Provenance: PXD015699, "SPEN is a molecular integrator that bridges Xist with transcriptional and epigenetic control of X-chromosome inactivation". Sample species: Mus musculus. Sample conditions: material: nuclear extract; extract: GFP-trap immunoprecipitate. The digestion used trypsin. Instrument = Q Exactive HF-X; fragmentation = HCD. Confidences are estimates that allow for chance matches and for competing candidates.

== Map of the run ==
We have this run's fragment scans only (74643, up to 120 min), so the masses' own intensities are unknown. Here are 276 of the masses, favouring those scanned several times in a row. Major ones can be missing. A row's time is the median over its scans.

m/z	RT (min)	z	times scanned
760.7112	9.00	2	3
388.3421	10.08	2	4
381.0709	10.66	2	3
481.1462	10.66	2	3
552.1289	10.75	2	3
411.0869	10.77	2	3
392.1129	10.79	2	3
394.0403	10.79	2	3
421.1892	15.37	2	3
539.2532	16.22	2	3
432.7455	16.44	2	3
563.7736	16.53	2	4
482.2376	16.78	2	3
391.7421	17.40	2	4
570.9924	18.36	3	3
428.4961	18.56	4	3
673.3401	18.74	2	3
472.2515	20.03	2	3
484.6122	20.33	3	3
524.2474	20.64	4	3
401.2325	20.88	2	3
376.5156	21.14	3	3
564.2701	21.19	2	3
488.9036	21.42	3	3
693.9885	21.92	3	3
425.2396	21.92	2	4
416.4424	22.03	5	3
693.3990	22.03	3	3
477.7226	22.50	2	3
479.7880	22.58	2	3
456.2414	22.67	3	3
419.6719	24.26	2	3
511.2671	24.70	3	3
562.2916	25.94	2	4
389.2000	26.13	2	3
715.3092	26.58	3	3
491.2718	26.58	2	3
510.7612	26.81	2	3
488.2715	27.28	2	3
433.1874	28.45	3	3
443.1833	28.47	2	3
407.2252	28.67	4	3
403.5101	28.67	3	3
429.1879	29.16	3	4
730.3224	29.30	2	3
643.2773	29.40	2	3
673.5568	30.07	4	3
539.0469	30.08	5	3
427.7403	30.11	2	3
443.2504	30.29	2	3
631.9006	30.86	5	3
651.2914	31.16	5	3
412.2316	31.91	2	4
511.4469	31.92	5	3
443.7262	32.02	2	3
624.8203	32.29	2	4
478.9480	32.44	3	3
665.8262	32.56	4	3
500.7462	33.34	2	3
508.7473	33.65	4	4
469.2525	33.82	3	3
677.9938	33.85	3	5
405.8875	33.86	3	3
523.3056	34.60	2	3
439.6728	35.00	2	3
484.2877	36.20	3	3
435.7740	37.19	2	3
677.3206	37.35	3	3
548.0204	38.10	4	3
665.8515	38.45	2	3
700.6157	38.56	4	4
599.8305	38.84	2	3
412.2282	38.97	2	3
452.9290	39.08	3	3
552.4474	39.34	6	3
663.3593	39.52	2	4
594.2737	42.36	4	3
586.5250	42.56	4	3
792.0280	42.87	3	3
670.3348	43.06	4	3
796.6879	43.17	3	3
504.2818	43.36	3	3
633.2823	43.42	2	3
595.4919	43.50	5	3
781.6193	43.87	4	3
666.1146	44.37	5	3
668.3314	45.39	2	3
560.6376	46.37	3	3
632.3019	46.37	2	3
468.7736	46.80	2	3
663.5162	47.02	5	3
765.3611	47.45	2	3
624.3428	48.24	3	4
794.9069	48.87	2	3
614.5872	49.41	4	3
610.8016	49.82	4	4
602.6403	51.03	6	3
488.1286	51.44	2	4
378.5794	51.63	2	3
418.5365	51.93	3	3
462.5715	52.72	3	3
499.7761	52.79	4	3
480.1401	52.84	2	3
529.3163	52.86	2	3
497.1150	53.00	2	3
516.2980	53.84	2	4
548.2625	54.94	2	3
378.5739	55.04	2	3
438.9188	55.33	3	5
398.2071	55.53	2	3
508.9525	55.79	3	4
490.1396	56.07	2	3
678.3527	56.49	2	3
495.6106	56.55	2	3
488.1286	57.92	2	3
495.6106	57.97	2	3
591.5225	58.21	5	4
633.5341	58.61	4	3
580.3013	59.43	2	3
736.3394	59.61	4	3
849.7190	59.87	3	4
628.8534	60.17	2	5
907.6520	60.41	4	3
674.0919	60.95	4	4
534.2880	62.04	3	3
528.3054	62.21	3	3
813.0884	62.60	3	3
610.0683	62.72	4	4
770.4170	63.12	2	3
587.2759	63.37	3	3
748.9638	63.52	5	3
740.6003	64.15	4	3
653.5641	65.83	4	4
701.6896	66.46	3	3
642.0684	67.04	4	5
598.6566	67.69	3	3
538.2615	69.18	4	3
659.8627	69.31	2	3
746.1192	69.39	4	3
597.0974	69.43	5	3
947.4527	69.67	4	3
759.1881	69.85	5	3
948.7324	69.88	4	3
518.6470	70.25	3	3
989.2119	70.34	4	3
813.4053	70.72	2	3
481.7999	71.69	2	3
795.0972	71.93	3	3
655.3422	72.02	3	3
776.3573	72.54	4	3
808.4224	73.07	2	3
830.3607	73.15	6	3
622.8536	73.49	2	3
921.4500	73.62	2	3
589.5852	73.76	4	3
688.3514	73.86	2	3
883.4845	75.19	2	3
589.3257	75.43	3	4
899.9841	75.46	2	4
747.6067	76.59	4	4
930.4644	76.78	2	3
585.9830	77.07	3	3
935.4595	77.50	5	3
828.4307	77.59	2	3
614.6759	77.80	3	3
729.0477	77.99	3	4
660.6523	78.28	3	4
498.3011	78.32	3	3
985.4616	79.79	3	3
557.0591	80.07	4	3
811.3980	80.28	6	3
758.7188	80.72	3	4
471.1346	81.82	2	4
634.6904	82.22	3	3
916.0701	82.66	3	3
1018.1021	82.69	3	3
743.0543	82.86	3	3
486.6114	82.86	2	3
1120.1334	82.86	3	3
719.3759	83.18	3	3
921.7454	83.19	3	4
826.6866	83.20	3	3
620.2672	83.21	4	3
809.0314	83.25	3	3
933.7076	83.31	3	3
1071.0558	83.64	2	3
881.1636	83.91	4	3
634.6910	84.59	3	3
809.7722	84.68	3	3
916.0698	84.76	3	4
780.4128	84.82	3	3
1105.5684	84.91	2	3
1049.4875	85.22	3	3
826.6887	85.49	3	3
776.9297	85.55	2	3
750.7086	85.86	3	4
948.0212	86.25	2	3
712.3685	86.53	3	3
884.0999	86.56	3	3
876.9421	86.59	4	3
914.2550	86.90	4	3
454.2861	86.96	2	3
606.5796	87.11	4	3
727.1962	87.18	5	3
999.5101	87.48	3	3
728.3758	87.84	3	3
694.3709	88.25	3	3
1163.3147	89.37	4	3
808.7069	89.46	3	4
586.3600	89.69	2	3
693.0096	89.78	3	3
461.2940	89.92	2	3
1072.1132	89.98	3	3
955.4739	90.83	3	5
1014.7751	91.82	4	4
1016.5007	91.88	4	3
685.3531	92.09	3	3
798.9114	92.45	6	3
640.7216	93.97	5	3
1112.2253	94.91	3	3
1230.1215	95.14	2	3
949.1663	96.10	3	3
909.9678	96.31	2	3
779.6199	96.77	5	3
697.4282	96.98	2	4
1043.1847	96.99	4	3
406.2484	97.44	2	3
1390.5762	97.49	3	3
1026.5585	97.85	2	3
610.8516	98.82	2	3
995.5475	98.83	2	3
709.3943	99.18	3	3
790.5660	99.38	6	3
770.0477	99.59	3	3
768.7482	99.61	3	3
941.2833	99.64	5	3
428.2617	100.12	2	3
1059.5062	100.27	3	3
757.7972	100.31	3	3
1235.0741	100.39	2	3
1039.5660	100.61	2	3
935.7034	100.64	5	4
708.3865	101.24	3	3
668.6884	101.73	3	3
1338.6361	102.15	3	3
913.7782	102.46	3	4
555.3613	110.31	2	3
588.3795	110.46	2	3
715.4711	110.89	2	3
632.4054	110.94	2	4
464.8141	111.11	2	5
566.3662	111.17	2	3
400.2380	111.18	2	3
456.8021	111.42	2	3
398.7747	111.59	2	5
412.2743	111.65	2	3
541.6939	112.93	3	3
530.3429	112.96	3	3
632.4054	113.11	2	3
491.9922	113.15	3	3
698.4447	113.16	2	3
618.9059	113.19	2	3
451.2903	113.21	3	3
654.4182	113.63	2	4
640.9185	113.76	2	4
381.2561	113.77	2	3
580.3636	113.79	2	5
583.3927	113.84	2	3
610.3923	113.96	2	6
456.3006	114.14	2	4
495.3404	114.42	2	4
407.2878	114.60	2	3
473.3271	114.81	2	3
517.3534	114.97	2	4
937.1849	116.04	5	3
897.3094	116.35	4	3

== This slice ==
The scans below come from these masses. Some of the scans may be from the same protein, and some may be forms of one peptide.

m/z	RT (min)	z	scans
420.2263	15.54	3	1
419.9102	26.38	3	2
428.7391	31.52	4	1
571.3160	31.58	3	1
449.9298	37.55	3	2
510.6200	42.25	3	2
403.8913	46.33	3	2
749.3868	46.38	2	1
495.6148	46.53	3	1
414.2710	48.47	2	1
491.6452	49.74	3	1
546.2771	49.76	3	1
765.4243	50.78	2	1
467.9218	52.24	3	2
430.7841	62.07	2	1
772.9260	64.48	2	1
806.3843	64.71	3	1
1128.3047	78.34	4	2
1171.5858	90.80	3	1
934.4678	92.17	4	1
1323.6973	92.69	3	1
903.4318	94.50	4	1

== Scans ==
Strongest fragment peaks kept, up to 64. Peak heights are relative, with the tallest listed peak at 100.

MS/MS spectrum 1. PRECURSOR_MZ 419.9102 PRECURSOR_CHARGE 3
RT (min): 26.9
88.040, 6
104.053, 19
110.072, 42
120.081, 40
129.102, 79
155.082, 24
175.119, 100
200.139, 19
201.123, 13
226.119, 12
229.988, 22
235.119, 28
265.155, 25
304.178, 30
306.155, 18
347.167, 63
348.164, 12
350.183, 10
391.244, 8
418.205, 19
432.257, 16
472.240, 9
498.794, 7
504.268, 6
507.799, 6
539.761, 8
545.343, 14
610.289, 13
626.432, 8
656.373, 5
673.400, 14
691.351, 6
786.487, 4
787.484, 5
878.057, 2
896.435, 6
Peaks accounted for:
- y1, 175.12
- y3, 432.26
- y4, 545.34
- y5, 673.40
- b2-18, 226.12
- b4, 472.24
- y8-18^2, 498.79
- y8^2, 507.80
- a1, 88.04
- y5-17, 656.37
- y6, 786.49
Candidate sequences:
- DKEVIQLKER: 0.95
Source protein: Chromosome-associated kinesin KIF4 (Kif4, P33174)

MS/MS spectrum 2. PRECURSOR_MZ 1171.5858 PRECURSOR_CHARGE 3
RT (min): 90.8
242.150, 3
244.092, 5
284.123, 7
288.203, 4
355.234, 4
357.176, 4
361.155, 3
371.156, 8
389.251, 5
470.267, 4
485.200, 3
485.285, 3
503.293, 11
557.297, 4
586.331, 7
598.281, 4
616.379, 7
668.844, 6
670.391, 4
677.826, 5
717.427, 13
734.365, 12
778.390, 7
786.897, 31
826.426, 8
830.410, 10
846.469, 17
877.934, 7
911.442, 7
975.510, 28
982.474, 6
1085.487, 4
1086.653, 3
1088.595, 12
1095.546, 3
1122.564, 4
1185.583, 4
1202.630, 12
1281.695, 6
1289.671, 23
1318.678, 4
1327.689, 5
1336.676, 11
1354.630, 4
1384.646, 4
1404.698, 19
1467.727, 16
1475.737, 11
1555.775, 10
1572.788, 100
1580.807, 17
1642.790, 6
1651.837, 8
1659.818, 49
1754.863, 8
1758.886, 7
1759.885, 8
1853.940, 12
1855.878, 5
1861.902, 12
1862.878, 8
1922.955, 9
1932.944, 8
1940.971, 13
Peaks accounted for:
- y14, 1572.79
- y15, 1659.82
- y14^2, 786.90
- y8, 975.51
- y11, 1289.67
- y12, 1404.70
- y7, 846.47
- b15, 1580.81
- b14, 1467.73
- b19, 1940.97
- y6, 717.43
- b14^2, 734.37
- y9, 1088.60
- y10, 1202.63
- b18, 1853.94
- y17, 1861.90
- y4, 503.29
- y13, 1475.74
- b13, 1336.68
- y15^2, 830.41
- y14-17, 1555.78
- b19-18, 1922.96
- b16, 1651.84
- y16 iso1, 1759.89
- y18, 1932.94
- b17, 1754.86
- int. SPAD, 371.16
- b16^2, 826.43
- b17^2, 877.93
- y14-17^2, 778.39
- y16, 1758.89
- int. PAD, 284.12
- y5, 616.38
- y15-17, 1642.79
- b13^2, 668.84
- int. QD, 244.09
- y3, 389.25
- b11, 1122.56
- b4, 470.27
- int. PADSNL, 598.28
- b5, 557.30
- int. LQD, 357.18
- y2, 288.20
- b3, 355.23
- b13-18, 1318.68
- int. ACVS, 361.16
- int. LQ, 242.15
- int. PADSN, 485.20
- y4-18, 485.29
Candidate sequences:
- LLQDSLGGNSHTLMIACVSPADSNLEETLNTLR: 0.99
Source protein: Chromosome-associated kinesin KIF4 (Kif4, P33174)

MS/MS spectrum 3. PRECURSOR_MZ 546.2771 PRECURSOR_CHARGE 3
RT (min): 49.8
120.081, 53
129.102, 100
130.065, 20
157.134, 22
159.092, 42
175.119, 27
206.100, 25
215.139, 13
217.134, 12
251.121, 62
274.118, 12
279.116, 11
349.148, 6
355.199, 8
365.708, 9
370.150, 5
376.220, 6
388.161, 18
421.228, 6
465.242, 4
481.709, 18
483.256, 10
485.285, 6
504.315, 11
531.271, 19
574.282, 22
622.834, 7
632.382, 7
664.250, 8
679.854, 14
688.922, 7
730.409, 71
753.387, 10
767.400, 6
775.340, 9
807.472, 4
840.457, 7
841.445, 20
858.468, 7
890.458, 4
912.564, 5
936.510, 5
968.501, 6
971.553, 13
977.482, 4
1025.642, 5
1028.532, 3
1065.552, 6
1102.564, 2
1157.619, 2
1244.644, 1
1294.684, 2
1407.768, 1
Peaks accounted for:
- y1-18, 129.10
- y6, 730.41
- a2, 251.12
- immonium F, 120.08
- immonium W, 159.09
- y7-17, 841.45
- int. NSW, 388.16
- y11^2, 679.85
- y8, 971.55
- int. SW, 274.12
- b2, 279.12
- y4, 504.32
- int. QPEK, 483.26
- y12^2, 753.39
- y6^2, 365.71
- int. PEK, 355.20
- y10^2, 622.83
- y7, 858.47
- y7-18, 840.46
- int. FNS, 349.15
- y7-17^2, 421.23
- y3, 376.22
- int. NSW-18, 370.15
- y9, 1157.62
- y10, 1244.64
Candidate sequences:
- MFNSWLQPEKQTK: 0.99
Source protein: Zinc finger and SCAN domain containing protein 4C (Zscan4c, Q80VJ6) (or a close relative)

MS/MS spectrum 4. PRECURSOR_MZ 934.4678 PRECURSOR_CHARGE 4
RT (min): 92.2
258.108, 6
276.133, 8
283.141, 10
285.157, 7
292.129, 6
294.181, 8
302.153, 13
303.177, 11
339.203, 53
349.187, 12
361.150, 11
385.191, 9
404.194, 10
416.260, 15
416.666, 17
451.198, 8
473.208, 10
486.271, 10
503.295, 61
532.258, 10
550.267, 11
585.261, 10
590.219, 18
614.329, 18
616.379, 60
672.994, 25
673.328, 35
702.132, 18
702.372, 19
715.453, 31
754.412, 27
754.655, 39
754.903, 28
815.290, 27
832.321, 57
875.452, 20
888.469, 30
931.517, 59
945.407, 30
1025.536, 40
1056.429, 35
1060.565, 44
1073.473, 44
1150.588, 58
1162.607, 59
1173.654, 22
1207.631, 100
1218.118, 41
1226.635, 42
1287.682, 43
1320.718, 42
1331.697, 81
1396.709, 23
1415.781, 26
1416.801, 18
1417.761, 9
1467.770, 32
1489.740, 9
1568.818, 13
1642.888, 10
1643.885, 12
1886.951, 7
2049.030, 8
Peaks accounted for:
- y22^2, 1331.70
- y4, 503.30
- y5, 616.38
- y8, 931.52
- y19^2, 1162.61
- b7, 832.32
- int. LQP, 339.20
- b9, 1073.47
- y9, 1060.57
- y11, 1287.68
- y20^2, 1226.64
- y20-17^2, 1218.12
- b9-17, 1056.43
- y6, 715.45
- b8, 945.41
- b7-17, 815.29
- y12, 1415.78
- y10, 1173.65
- b5, 590.22
- int. PIQFQ, 614.33
- y3, 416.26
- y14 iso1, 1643.89
- y2, 303.18
- b3, 361.15
- y14, 1642.89
- y4-17, 486.27
- int. QFQ, 404.19
- int. QF, 276.13
- y17, 2049.03
- int. QY, 292.13
Candidate sequences:
- MTQNDNQLQPIQFQYQDNIKNLESEVLSLQR: 0.99
Source protein: Chromosome-associated kinesin KIF4 (Kif4, P33174)

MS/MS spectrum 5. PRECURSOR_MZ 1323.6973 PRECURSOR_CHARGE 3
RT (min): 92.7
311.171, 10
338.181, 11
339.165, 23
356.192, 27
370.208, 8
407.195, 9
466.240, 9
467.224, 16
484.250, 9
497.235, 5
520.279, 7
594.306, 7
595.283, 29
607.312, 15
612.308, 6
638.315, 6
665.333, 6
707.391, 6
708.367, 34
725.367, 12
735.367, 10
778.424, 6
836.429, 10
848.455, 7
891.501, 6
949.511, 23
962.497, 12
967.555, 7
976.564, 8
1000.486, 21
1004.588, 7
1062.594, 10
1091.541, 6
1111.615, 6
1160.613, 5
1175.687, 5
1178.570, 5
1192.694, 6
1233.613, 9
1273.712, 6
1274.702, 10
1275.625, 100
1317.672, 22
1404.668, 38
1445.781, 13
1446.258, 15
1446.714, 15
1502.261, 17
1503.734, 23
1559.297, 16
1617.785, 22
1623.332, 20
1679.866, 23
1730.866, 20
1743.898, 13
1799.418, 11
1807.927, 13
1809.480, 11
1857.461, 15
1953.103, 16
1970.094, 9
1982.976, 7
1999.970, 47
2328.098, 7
Peaks accounted for:
- y11, 1275.63
- y18, 1999.97
- y12, 1404.67
- b6-17, 708.37
- b5-17, 595.28
- b3, 356.19
- y13, 1503.73
- b8-17, 949.51
- b3-17, 339.17
- y14, 1617.79
- y18^2, 1000.49
- y15, 1730.87
- y28^2, 1502.26
- b18-17, 1953.10
- b4-17, 467.22
- y5, 607.31
- y8, 962.50
- b3-18, 338.18
- b7-17, 836.43
- b24-17^2, 1274.70
- y6, 735.37
- b20^2, 1062.59
- b4, 484.25
- b4-18, 466.24
- y3, 407.20
- b18-18^2, 976.56
- int. QQL, 370.21
- y7, 848.46
- y4, 520.28
- y11^2, 638.32
- y9, 1091.54
- b10, 1192.69
- b6-18, 707.39
- b5, 612.31
- b10-17, 1175.69
- int. PGDIN, 497.24
- y10, 1178.57
Candidate sequences:
- QQVQQLQILLLQAHGGTLPGDINVEPSENLQSLMEK: 0.99
Source protein: Chromosome-associated kinesin KIF4 (Kif4, P33174)

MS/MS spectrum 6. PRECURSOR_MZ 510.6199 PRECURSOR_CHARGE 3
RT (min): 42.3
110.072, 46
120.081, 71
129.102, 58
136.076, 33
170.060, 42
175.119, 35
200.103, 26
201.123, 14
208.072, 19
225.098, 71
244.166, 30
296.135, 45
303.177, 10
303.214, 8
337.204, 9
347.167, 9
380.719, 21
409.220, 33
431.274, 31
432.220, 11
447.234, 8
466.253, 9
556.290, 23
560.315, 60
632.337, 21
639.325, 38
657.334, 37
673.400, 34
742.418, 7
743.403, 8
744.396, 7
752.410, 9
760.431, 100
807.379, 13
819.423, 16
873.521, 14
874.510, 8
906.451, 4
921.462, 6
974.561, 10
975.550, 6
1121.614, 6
Peaks accounted for:
- y6, 760.43
- immonium F, 120.08
- b2, 225.10
- y4, 560.32
- y1-18, 129.10
- immonium H, 110.07
- b3, 296.14
- b6-18, 639.33
- b6, 657.33
- y5, 673.40
- b4, 409.22
- y3, 431.27
- b5, 556.29
- y6^2, 380.72
- y7, 873.52
- int. IS, 201.12
- y8, 974.56
- y5^2, 337.20
- b7-18, 752.41
- y2, 303.21
- y6-17, 743.40
- y6-18, 742.42
Candidate sequences:
- SHAIFTISIEQRK: 0.99
Source protein: Chromosome-associated kinesin KIF4 (Kif4, P33174)

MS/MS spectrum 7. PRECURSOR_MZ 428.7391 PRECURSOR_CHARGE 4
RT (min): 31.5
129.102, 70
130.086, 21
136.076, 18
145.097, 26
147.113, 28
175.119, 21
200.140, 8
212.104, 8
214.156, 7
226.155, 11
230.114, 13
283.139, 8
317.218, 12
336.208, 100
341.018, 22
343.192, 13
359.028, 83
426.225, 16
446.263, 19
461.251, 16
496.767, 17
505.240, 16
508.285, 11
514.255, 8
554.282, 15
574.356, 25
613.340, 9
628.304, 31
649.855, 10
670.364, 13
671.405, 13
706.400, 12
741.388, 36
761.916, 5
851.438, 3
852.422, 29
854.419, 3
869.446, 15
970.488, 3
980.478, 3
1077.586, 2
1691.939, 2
Peaks accounted for:
- y6^2, 336.21
- y1-18, 129.10
- y1, 147.11
- a2, 145.10
- y5, 574.36
- y1-17, 130.09
- y4, 446.26
- y6, 671.41
- y3, 317.22
- y12^2, 706.40
- y11^2, 649.86
- b3-18, 283.14
- y13-17^2, 761.92
Candidate sequences:
- ATQINIREDPKEGIK: 0.99
Source protein: Chromosome-associated kinesin KIF4 (Kif4, P33174)

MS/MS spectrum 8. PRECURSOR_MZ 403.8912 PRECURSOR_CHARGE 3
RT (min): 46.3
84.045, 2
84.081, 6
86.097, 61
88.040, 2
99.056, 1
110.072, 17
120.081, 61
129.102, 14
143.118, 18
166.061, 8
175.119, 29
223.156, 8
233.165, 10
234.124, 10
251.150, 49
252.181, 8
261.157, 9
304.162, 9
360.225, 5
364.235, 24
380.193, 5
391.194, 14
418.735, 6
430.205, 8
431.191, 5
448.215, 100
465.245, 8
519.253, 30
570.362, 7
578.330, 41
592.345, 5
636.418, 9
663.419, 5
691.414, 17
Peaks accounted for:
- y4, 448.22
- immonium L/I, 86.10
- b2, 251.15
- b5, 578.33
- y5, 519.25
- y1, 175.12
- b3, 364.24
- immonium H, 110.07
- b6, 691.41
- y3, 391.19
- y2, 304.16
- a2, 223.16
- int. HLVD, 465.25
- y4-18, 430.21
- a6, 663.42
- y4-17, 431.19
- immonium E-18, 84.05
- immonium D, 88.04
Candidate sequences:
- LHLVDLAGSER: 0.98
Source protein: Chromosome-associated kinesin KIF4 (Kif4, P33174) (or a close relative)

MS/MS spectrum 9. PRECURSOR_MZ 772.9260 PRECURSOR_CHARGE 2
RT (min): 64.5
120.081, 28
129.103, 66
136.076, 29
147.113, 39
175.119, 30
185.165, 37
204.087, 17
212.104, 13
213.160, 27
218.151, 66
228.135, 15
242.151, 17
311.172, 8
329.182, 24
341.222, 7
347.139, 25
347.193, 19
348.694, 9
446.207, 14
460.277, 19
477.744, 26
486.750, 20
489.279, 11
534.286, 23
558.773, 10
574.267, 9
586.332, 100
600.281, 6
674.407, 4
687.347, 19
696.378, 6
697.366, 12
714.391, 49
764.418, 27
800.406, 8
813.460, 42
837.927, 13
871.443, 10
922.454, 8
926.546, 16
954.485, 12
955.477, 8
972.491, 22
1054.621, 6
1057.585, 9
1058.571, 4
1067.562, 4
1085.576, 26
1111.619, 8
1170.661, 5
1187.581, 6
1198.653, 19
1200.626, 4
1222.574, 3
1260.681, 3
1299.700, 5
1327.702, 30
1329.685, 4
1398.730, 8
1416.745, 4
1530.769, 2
Peaks accounted for:
- y2, 218.15
- y1-18, 129.10
- y1, 147.11
- b11, 1327.70
- precursor-17^2, 764.42
- b9, 1085.58
- b8-18^2, 477.74
- y3-18, 329.18
- b9-18^2, 534.29
- b8, 972.49
- b8^2, 486.75
- b10, 1198.65
- y4, 460.28
- y3, 347.19
- b8-18, 954.49
- b7, 871.44
- y10-17, 1057.59
- b12, 1398.73
- b6, 800.41
- a10, 1170.66
- a11, 1299.70
- y6, 674.41
- b9-18, 1067.56
- y11, 1260.68
Candidate sequences:
- QRWESIATILEAK: 0.99
Source protein: Chromosome-associated kinesin KIF4 (Kif4, P33174)

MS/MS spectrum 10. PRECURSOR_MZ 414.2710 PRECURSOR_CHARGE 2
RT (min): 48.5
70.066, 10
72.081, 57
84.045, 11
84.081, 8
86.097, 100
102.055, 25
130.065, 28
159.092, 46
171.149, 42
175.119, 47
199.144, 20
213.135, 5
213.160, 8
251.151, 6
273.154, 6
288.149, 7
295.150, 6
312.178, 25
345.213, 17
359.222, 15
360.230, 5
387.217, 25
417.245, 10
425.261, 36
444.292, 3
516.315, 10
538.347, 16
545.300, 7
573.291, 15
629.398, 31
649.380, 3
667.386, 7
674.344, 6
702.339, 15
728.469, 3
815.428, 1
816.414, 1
Peaks accounted for:
- immonium L/I, 86.10
- immonium V, 72.08
- y1, 175.12
- a2, 171.15
- y5, 629.40
- immonium E, 102.06
- b2, 199.14
- immonium E-18, 84.05
- y4, 516.32
- y3, 417.25
- int. VL, 213.16
- y6, 728.47
Candidate sequences:
- VVLVLER: 0.99
Source protein: Rap guanine nucleotide exchange factor 3 (Rapgef3, Q8VCC8)

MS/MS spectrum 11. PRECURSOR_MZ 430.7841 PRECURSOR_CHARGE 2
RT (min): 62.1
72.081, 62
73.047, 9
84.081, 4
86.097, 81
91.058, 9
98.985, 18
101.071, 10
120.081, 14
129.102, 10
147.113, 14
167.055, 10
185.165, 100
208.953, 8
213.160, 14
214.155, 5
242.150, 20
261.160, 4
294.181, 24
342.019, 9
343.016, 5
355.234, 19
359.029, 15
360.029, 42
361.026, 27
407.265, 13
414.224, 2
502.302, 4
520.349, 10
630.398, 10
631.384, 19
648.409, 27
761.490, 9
Peaks accounted for:
- a2, 185.17
- immonium L/I, 86.10
- immonium V, 72.08
- y5, 648.41
- y2, 294.18
- int. IQ, 242.15
- y5-17, 631.38
- int. IQL, 355.23
- immonium F, 120.08
- b2, 213.16
- y1, 147.11
- y3, 407.27
- y4, 520.35
- immonium Q, 101.07
- y1-18, 129.10
- y6, 761.49
- int. IQ-28, 214.16
- int. LF, 261.16
- immonium K-17, 84.08
- int. QLLF, 502.30
Candidate sequences:
- VIQLLFK: 0.98
Source protein: Chromosome-associated kinesin KIF4 (Kif4, P33174)

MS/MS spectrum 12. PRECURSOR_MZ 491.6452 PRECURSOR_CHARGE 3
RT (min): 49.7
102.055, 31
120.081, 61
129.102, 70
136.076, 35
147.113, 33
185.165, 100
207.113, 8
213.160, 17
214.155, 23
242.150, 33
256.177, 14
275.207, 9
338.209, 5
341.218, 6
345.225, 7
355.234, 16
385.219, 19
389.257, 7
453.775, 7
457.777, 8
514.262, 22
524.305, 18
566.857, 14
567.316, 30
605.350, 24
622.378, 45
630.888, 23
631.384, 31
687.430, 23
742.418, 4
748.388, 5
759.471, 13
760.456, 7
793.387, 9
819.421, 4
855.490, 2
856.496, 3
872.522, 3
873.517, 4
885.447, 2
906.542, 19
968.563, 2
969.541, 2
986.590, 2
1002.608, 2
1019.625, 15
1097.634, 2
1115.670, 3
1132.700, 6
Against scan 11, this peptide measures about 612.36 Da heavier. The peaks in common include scan 11's b2 and y1. Shifted by that mass: that scan's y2 to 906.54 (y7 here), y3 to 1019.63 (y8 here), y4 to 1132.70 (y9 here).
Peaks accounted for:
- a2, 185.17
- y1-18, 129.10
- immonium F, 120.08
- y10-17^2, 622.38
- y1, 147.11
- int. IQ, 242.15
- immonium E, 102.06
- y5, 631.38
- int. IQ-28, 214.16
- y10^2, 630.89
- y11^2, 687.43
- y7, 906.54
- b2, 213.16
- int. IQL, 355.23
- y8, 1019.63
- y9^2, 566.86
- y6, 759.47
- y2, 275.21
- y7^2, 453.78
- int. LFK, 389.26
- y9, 1132.70
- b3, 341.22
Candidate sequences:
- VIQLLFKEINKK: 0.99
Source protein: Chromosome-associated kinesin KIF4 (Kif4, P33174)

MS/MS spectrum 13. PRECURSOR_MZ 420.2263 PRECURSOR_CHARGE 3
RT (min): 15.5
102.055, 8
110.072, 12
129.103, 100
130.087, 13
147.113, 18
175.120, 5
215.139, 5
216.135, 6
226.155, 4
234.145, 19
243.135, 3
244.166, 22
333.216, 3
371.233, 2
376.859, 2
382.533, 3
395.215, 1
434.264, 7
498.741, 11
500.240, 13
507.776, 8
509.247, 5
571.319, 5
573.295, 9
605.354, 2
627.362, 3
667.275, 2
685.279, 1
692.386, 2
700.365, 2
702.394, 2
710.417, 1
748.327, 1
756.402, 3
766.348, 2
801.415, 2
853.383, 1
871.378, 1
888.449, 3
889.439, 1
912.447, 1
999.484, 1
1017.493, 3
Peaks accounted for:
- y1-18, 129.10
- y2, 234.15
- y1, 147.11
- y9-18^2, 500.24
- y1-17, 130.09
- immonium H, 110.07
- y10^2, 573.30
- immonium E, 102.06
- y4, 434.26
- y2-18, 216.14
- y5, 571.32
- y9^2, 509.25
- y9, 1017.49
- y8, 888.45
- y10^3, 382.53
- y3, 333.22
- y7, 801.42
- b3, 371.23
- y6, 700.37
- y9-18, 999.48
Candidate sequences:
- LKESTEHTVSK: 0.99
Source protein: Chromosome-associated kinesin KIF4 (Kif4, P33174)

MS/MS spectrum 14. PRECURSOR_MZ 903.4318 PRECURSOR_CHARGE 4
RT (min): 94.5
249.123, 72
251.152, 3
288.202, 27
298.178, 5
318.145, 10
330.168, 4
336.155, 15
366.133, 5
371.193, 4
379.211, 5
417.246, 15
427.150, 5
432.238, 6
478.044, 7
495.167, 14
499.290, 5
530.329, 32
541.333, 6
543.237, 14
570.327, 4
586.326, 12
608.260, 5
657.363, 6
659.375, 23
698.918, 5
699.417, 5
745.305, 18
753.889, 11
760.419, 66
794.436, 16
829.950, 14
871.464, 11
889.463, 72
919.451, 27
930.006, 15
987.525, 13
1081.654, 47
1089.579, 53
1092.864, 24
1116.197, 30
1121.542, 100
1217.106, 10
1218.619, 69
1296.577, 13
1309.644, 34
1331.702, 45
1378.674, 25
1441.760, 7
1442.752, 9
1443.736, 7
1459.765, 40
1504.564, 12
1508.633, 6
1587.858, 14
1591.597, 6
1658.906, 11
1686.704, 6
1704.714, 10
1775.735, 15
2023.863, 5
Peaks accounted for:
- y30^3, 1121.54
- b2, 249.12
- y7, 889.46
- y10, 1218.62
- y6, 760.42
- y9, 1089.58
- y11, 1331.70
- y12, 1459.77
- y24^2, 1309.64
- y4, 530.33
- y2, 288.20
- y5, 659.38
- y13^2, 794.44
- y3, 417.25
- y16^2, 930.01
- b3, 336.16
- y13, 1587.86
- y14^2, 829.95
- b24-17^2, 1296.58
- y17^2, 987.53
- y14, 1658.91
- y22^2, 1217.11
- b3-18, 318.15
- y12-17, 1442.75
- y12-18, 1441.76
- b14, 1508.63
- b19, 2023.86
- int. KQIE, 499.29
- int. QIE, 371.19
- int. IES, 330.17
- int. IH, 251.15
Candidate sequences:
- TFSYDEIHGQDSGAEDSIAKQIESLETELELR: 0.99
Source protein: Chromosome-associated kinesin KIF4 (Kif4, P33174)

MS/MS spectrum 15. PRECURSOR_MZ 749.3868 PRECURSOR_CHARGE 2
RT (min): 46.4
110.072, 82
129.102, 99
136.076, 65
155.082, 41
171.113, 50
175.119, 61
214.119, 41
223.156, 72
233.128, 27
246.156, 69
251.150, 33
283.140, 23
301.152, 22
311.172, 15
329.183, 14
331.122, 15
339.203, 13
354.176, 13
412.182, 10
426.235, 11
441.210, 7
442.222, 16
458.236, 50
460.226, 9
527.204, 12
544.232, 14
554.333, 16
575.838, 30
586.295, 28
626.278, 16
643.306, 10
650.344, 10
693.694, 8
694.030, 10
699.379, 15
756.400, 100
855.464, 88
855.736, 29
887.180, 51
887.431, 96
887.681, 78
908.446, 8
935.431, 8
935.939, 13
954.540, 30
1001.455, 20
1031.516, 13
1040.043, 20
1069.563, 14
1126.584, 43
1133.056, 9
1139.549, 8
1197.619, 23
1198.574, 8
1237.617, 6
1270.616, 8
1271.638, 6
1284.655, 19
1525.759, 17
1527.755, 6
Peaks accounted for:
- y7, 756.40
- y8, 855.46
- y2, 246.16
- y1, 175.12
- int. GL, 171.11
- y4, 458.24
- y11, 1126.58
- b2, 214.12
- y9, 954.54
- y5, 586.30
- b3-18, 283.14
- y12, 1197.62
- b3, 301.15
- y13, 1284.66
- b7-17, 626.28
- y6, 699.38
- int. SAGD, 331.12
- b6, 544.23
- y10, 1069.56
- int. LQP, 339.20
- b4-18, 354.18
- b7, 643.31
- b5-17, 412.18
- y4-17, 441.21
Candidate sequences:
- VNSAGDVVGLQPDAR: 0.99
Source protein: Rap guanine nucleotide exchange factor 3 (Rapgef3, Q8VCC8)

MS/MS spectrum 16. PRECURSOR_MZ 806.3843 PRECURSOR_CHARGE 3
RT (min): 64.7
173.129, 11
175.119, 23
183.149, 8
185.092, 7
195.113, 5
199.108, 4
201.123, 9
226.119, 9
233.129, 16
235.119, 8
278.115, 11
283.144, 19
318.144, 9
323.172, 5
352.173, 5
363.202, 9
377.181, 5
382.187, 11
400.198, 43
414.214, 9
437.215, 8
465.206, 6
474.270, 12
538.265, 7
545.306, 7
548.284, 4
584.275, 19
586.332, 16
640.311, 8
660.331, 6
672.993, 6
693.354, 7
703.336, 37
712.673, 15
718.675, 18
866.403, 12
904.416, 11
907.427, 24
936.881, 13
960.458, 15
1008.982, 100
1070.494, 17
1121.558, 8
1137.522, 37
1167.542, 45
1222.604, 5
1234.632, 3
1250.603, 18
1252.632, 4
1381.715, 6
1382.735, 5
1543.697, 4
Peaks accounted for:
- y10, 1167.54
- y6, 703.34
- b10, 1137.52
- y8, 907.43
- y1, 175.12
- y10^2, 584.28
- b11, 1250.60
- y9, 1070.49
- b7, 866.40
- int. PYG, 318.14
- y3, 363.20
- b3, 414.21
- b5, 640.31
- a11, 1222.60
- y6^2, 352.17
Candidate sequences:
- IYHPEPEVGDIPYGFPQDSTR: 0.99
Source protein: a variant or close relative of Zinc finger and SCAN domain containing protein 4C (Zscan4c, Q80VJ6)

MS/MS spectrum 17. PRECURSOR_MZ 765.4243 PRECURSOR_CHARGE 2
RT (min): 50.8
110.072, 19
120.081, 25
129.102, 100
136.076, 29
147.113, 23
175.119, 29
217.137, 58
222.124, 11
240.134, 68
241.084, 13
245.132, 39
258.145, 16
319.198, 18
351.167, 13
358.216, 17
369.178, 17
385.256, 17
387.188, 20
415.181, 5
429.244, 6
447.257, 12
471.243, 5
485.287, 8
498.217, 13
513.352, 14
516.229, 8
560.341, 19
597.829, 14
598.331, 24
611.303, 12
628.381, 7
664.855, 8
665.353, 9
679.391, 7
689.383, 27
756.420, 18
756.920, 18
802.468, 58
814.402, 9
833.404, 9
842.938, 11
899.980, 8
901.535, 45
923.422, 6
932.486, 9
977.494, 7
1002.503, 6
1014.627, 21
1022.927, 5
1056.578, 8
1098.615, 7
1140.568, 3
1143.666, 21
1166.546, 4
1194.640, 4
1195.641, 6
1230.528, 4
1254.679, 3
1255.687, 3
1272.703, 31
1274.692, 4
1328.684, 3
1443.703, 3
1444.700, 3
Peaks accounted for:
- y1-18, 129.10
- b2-18, 240.13
- y7, 802.47
- y8, 901.54
- y11, 1272.70
- y6, 689.38
- y1, 147.11
- y10, 1143.67
- y9, 1014.63
- b3, 387.19
- y5, 560.34
- precursor-17^2, 756.92
- y3, 319.20
- precursor-18^2, 756.42
- b3-18, 369.18
- b2, 258.15
- b4-18, 498.22
- b5-18, 611.30
- y4, 447.26
- b4, 516.23
- y4-18, 429.24
- int. EELV, 471.24
- y11-17, 1255.69
Candidate sequences:
- EKEELVLELQTAK: 0.99
Source protein: Chromosome-associated kinesin KIF4 (Kif4, P33174)

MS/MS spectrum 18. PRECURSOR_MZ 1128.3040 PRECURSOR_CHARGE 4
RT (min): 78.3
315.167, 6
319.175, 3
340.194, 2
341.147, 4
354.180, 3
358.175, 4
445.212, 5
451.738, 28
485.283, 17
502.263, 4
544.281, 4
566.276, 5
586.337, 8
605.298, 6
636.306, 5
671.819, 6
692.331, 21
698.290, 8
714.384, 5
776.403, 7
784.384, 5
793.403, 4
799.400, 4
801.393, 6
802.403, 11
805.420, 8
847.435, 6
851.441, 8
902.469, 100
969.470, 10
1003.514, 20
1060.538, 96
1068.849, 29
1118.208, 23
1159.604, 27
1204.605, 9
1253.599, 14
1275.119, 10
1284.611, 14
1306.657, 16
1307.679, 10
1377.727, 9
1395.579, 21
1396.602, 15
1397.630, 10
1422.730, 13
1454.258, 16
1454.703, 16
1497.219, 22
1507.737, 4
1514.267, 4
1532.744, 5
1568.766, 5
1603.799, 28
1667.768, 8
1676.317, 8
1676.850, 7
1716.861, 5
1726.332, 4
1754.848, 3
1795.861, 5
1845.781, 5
Peaks accounted for: -
Candidate sequences: not identified

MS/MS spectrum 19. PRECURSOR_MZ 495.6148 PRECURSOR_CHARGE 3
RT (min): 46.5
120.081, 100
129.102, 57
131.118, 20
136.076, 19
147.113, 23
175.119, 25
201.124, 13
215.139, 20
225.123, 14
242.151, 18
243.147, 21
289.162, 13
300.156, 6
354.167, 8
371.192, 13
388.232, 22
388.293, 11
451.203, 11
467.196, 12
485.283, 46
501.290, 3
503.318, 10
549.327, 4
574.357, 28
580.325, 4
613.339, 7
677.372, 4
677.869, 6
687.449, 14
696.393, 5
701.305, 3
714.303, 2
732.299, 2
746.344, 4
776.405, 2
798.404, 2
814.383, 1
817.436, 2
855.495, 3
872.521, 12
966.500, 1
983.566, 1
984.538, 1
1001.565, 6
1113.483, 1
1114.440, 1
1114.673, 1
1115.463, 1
Peaks accounted for:
- y1-18, 129.10
- y5, 574.36
- y1, 147.11
- b2, 242.15
- b2-17, 225.12
- b3, 371.19
- y8, 872.52
- y3, 388.29
- y4, 503.32
- b3-17, 354.17
- y11-18^2, 613.34
- y9, 1001.57
- y12-17^2, 677.87
- int. LEG, 300.16
- y12-18^2, 677.37
- y9^2, 501.29
- y8-17, 855.50
- b7, 798.40
- y9-17, 984.54
Candidate sequences:
- LQELEGQIADLKK: 0.99
Source protein: Chromosome-associated kinesin KIF4 (Kif4, P33174)

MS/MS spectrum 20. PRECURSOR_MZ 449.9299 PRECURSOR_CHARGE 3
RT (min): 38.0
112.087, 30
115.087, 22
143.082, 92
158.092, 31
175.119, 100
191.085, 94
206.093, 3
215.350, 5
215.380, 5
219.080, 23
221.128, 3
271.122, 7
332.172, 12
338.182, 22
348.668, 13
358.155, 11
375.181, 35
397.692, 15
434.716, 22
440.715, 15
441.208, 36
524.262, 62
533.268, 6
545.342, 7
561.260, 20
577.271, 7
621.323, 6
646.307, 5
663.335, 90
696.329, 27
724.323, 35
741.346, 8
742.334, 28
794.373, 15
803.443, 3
Peaks accounted for:
- y1, 175.12
- y1-17, 158.09
- immonium R-17, 112.09
- y4, 545.34
- b4, 577.27
- b6, 803.44
Candidate sequences:
- RQYELLKLER: 0.90
Source protein: Chromosome-associated kinesin KIF4 (Kif4, P33174)

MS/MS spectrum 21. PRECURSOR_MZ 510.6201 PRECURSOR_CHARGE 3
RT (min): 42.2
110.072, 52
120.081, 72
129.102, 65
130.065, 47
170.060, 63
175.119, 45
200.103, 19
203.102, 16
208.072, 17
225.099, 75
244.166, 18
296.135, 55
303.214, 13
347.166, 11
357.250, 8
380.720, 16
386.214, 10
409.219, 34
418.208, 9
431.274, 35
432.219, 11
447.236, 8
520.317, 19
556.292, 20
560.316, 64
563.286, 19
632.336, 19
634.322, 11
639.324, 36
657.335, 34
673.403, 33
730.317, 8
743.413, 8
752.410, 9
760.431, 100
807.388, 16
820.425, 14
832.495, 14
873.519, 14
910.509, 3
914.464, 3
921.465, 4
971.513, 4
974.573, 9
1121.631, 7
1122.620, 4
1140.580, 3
The same precursor as scan 6 and at about the same time. Shared peaks include scan 6's y2, y3, y4, y5, y6, y6^2, y7 and y8.
Peaks accounted for:
- y6, 760.43
- b2, 225.10
- immonium F, 120.08
- y1-18, 129.10
- y4, 560.32
- b3, 296.14
- immonium H, 110.07
- b6-18, 639.32
- y3, 431.27
- b4, 409.22
- b6, 657.34
- y5, 673.40
- b5, 556.29
- y6^2, 380.72
- y7, 873.52
- y2, 303.21
- y8, 974.57
- b7-18, 752.41
- y6-17, 743.41
- y9, 1121.63
Candidate sequences:
- SHAIFTISIEQRK: 0.99
Source protein: Chromosome-associated kinesin KIF4 (Kif4, P33174)

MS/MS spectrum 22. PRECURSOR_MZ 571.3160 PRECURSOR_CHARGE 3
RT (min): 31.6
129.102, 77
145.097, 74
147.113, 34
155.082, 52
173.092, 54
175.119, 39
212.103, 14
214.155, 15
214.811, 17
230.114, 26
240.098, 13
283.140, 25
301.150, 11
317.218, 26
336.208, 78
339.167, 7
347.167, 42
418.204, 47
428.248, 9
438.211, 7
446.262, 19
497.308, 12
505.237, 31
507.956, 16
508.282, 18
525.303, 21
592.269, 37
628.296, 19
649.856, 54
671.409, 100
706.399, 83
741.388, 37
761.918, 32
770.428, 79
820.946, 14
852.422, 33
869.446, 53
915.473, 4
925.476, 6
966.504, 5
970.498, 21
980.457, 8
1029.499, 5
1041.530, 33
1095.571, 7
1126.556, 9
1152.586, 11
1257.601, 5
Same neutral mass as scan 7, at another charge and at about the same time. The peaks in common include that scan's y1, y3, y4, y6, y6^2, y11^2 and y12^2.
Peaks accounted for:
- y6, 671.41
- y12^2, 706.40
- y13^2, 770.43
- y6^2, 336.21
- y1-18, 129.10
- a2, 145.10
- b2, 173.09
- y11^2, 649.86
- b2-18, 155.08
- y1, 147.11
- b9, 1041.53
- y13-17^2, 761.92
- y3, 317.22
- int. TQ, 230.11
- b3-18, 283.14
- int. PKEGI, 525.30
- y4, 446.26
- y14^2, 820.95
- int. TQ-18, 212.10
- b3, 301.15
- y4-18, 428.25
- y8, 915.47
Candidate sequences:
- ATQINIREDPKEGIK: 0.99
Source protein: Chromosome-associated kinesin KIF4 (Kif4, P33174)

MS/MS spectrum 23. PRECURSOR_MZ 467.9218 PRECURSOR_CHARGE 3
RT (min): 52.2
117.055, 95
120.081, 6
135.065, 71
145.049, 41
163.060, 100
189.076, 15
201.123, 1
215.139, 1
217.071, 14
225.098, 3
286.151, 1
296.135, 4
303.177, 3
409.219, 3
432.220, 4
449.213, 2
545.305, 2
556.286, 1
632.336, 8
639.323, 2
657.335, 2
Against scan 6, this peptide measures about 128.09 Da lighter. Shared peaks include that scan's b2, b3, b4, b5 and b6. Shifted by that mass: that scan's y3 to 303.18 (y2 here), y4 to 432.22 (y3 here), y5 to 545.31 (y4 here), y6 to 632.34 (y5 here).
Peaks accounted for:
- y5, 632.34
- immonium F, 120.08
- y3, 432.22
- b3, 296.14
- y2, 303.18
- b4, 409.22
- b2, 225.10
- b6-18, 639.32
- y4, 545.31
- b6, 657.34
- b5, 556.29
- y2-17, 286.15
Candidate sequences:
- SHAIFTISIEQR: 0.90
Source protein: Chromosome-associated kinesin KIF4 (Kif4, P33174)

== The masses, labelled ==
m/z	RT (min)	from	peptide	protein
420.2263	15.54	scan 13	LKESTEHTVSK	Kif4
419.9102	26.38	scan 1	DKEVIQLKER	Kif4
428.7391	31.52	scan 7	ATQINIREDPKEGIK	Kif4
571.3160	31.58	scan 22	ATQINIREDPKEGIK	Kif4
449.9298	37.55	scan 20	RQYELLKLER	Kif4
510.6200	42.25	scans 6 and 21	SHAIFTISIEQRK	Kif4
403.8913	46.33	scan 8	LHLVDLAGSER	Kif4 (or a close relative)
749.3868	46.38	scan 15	VNSAGDVVGLQPDAR	Rapgef3
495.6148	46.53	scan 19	LQELEGQIADLKK	Kif4
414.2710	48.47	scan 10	VVLVLER	Rapgef3
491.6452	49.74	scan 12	VIQLLFKEINKK	Kif4
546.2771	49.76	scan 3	MFNSWLQPEKQTK	Zscan4c (or a close relative)
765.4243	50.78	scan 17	EKEELVLELQTAK	Kif4
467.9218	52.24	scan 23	SHAIFTISIEQR	Kif4
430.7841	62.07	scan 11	VIQLLFK	Kif4
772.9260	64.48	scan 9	QRWESIATILEAK	Kif4
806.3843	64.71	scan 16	IYHPEPEVGDIPYGFPQDSTR	a variant or close relative of Zscan4c
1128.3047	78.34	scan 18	not assigned	-
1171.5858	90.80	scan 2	LLQDSLGGNSHTLMIACVSPADSNLEETLNTLR	Kif4
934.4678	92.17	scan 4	MTQNDNQLQPIQFQYQDNIKNLESEVLSLQR	Kif4
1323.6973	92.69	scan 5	QQVQQLQILLLQAHGGTLPGDINVEPSENLQSLMEK	Kif4
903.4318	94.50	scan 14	TFSYDEIHGQDSGAEDSIAKQIESLETELELR	Kif4

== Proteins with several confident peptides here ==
- Scans 1, 2, 4, 5, 6, 7, 8, 9, 11, 12, 13, 14, 17, 19, 20, 21, 22 and 23: 16 peptides of Chromosome-associated kinesin KIF4 (Kif4, P33174). These scans cover residues 118-129, 159-173, 213-225, 237-247, 297-329, 357-392, 544-587, 603-615, 626-636, 670-679, 683-692, 800-831 and 853-865 of its 1231 residues. 1 of the peptides could also come from a close relative.
- Scans 3 and 16: 2 peptides of Zinc finger and SCAN domain containing protein 4C (Zscan4c, Q80VJ6) or of its close relatives.
- Scans 10 and 15: 2 peptides of Rap guanine nucleotide exchange factor 3 (Rapgef3, Q8VCC8). These scans cover residues 362-368 and 607-621 of its 918 residues.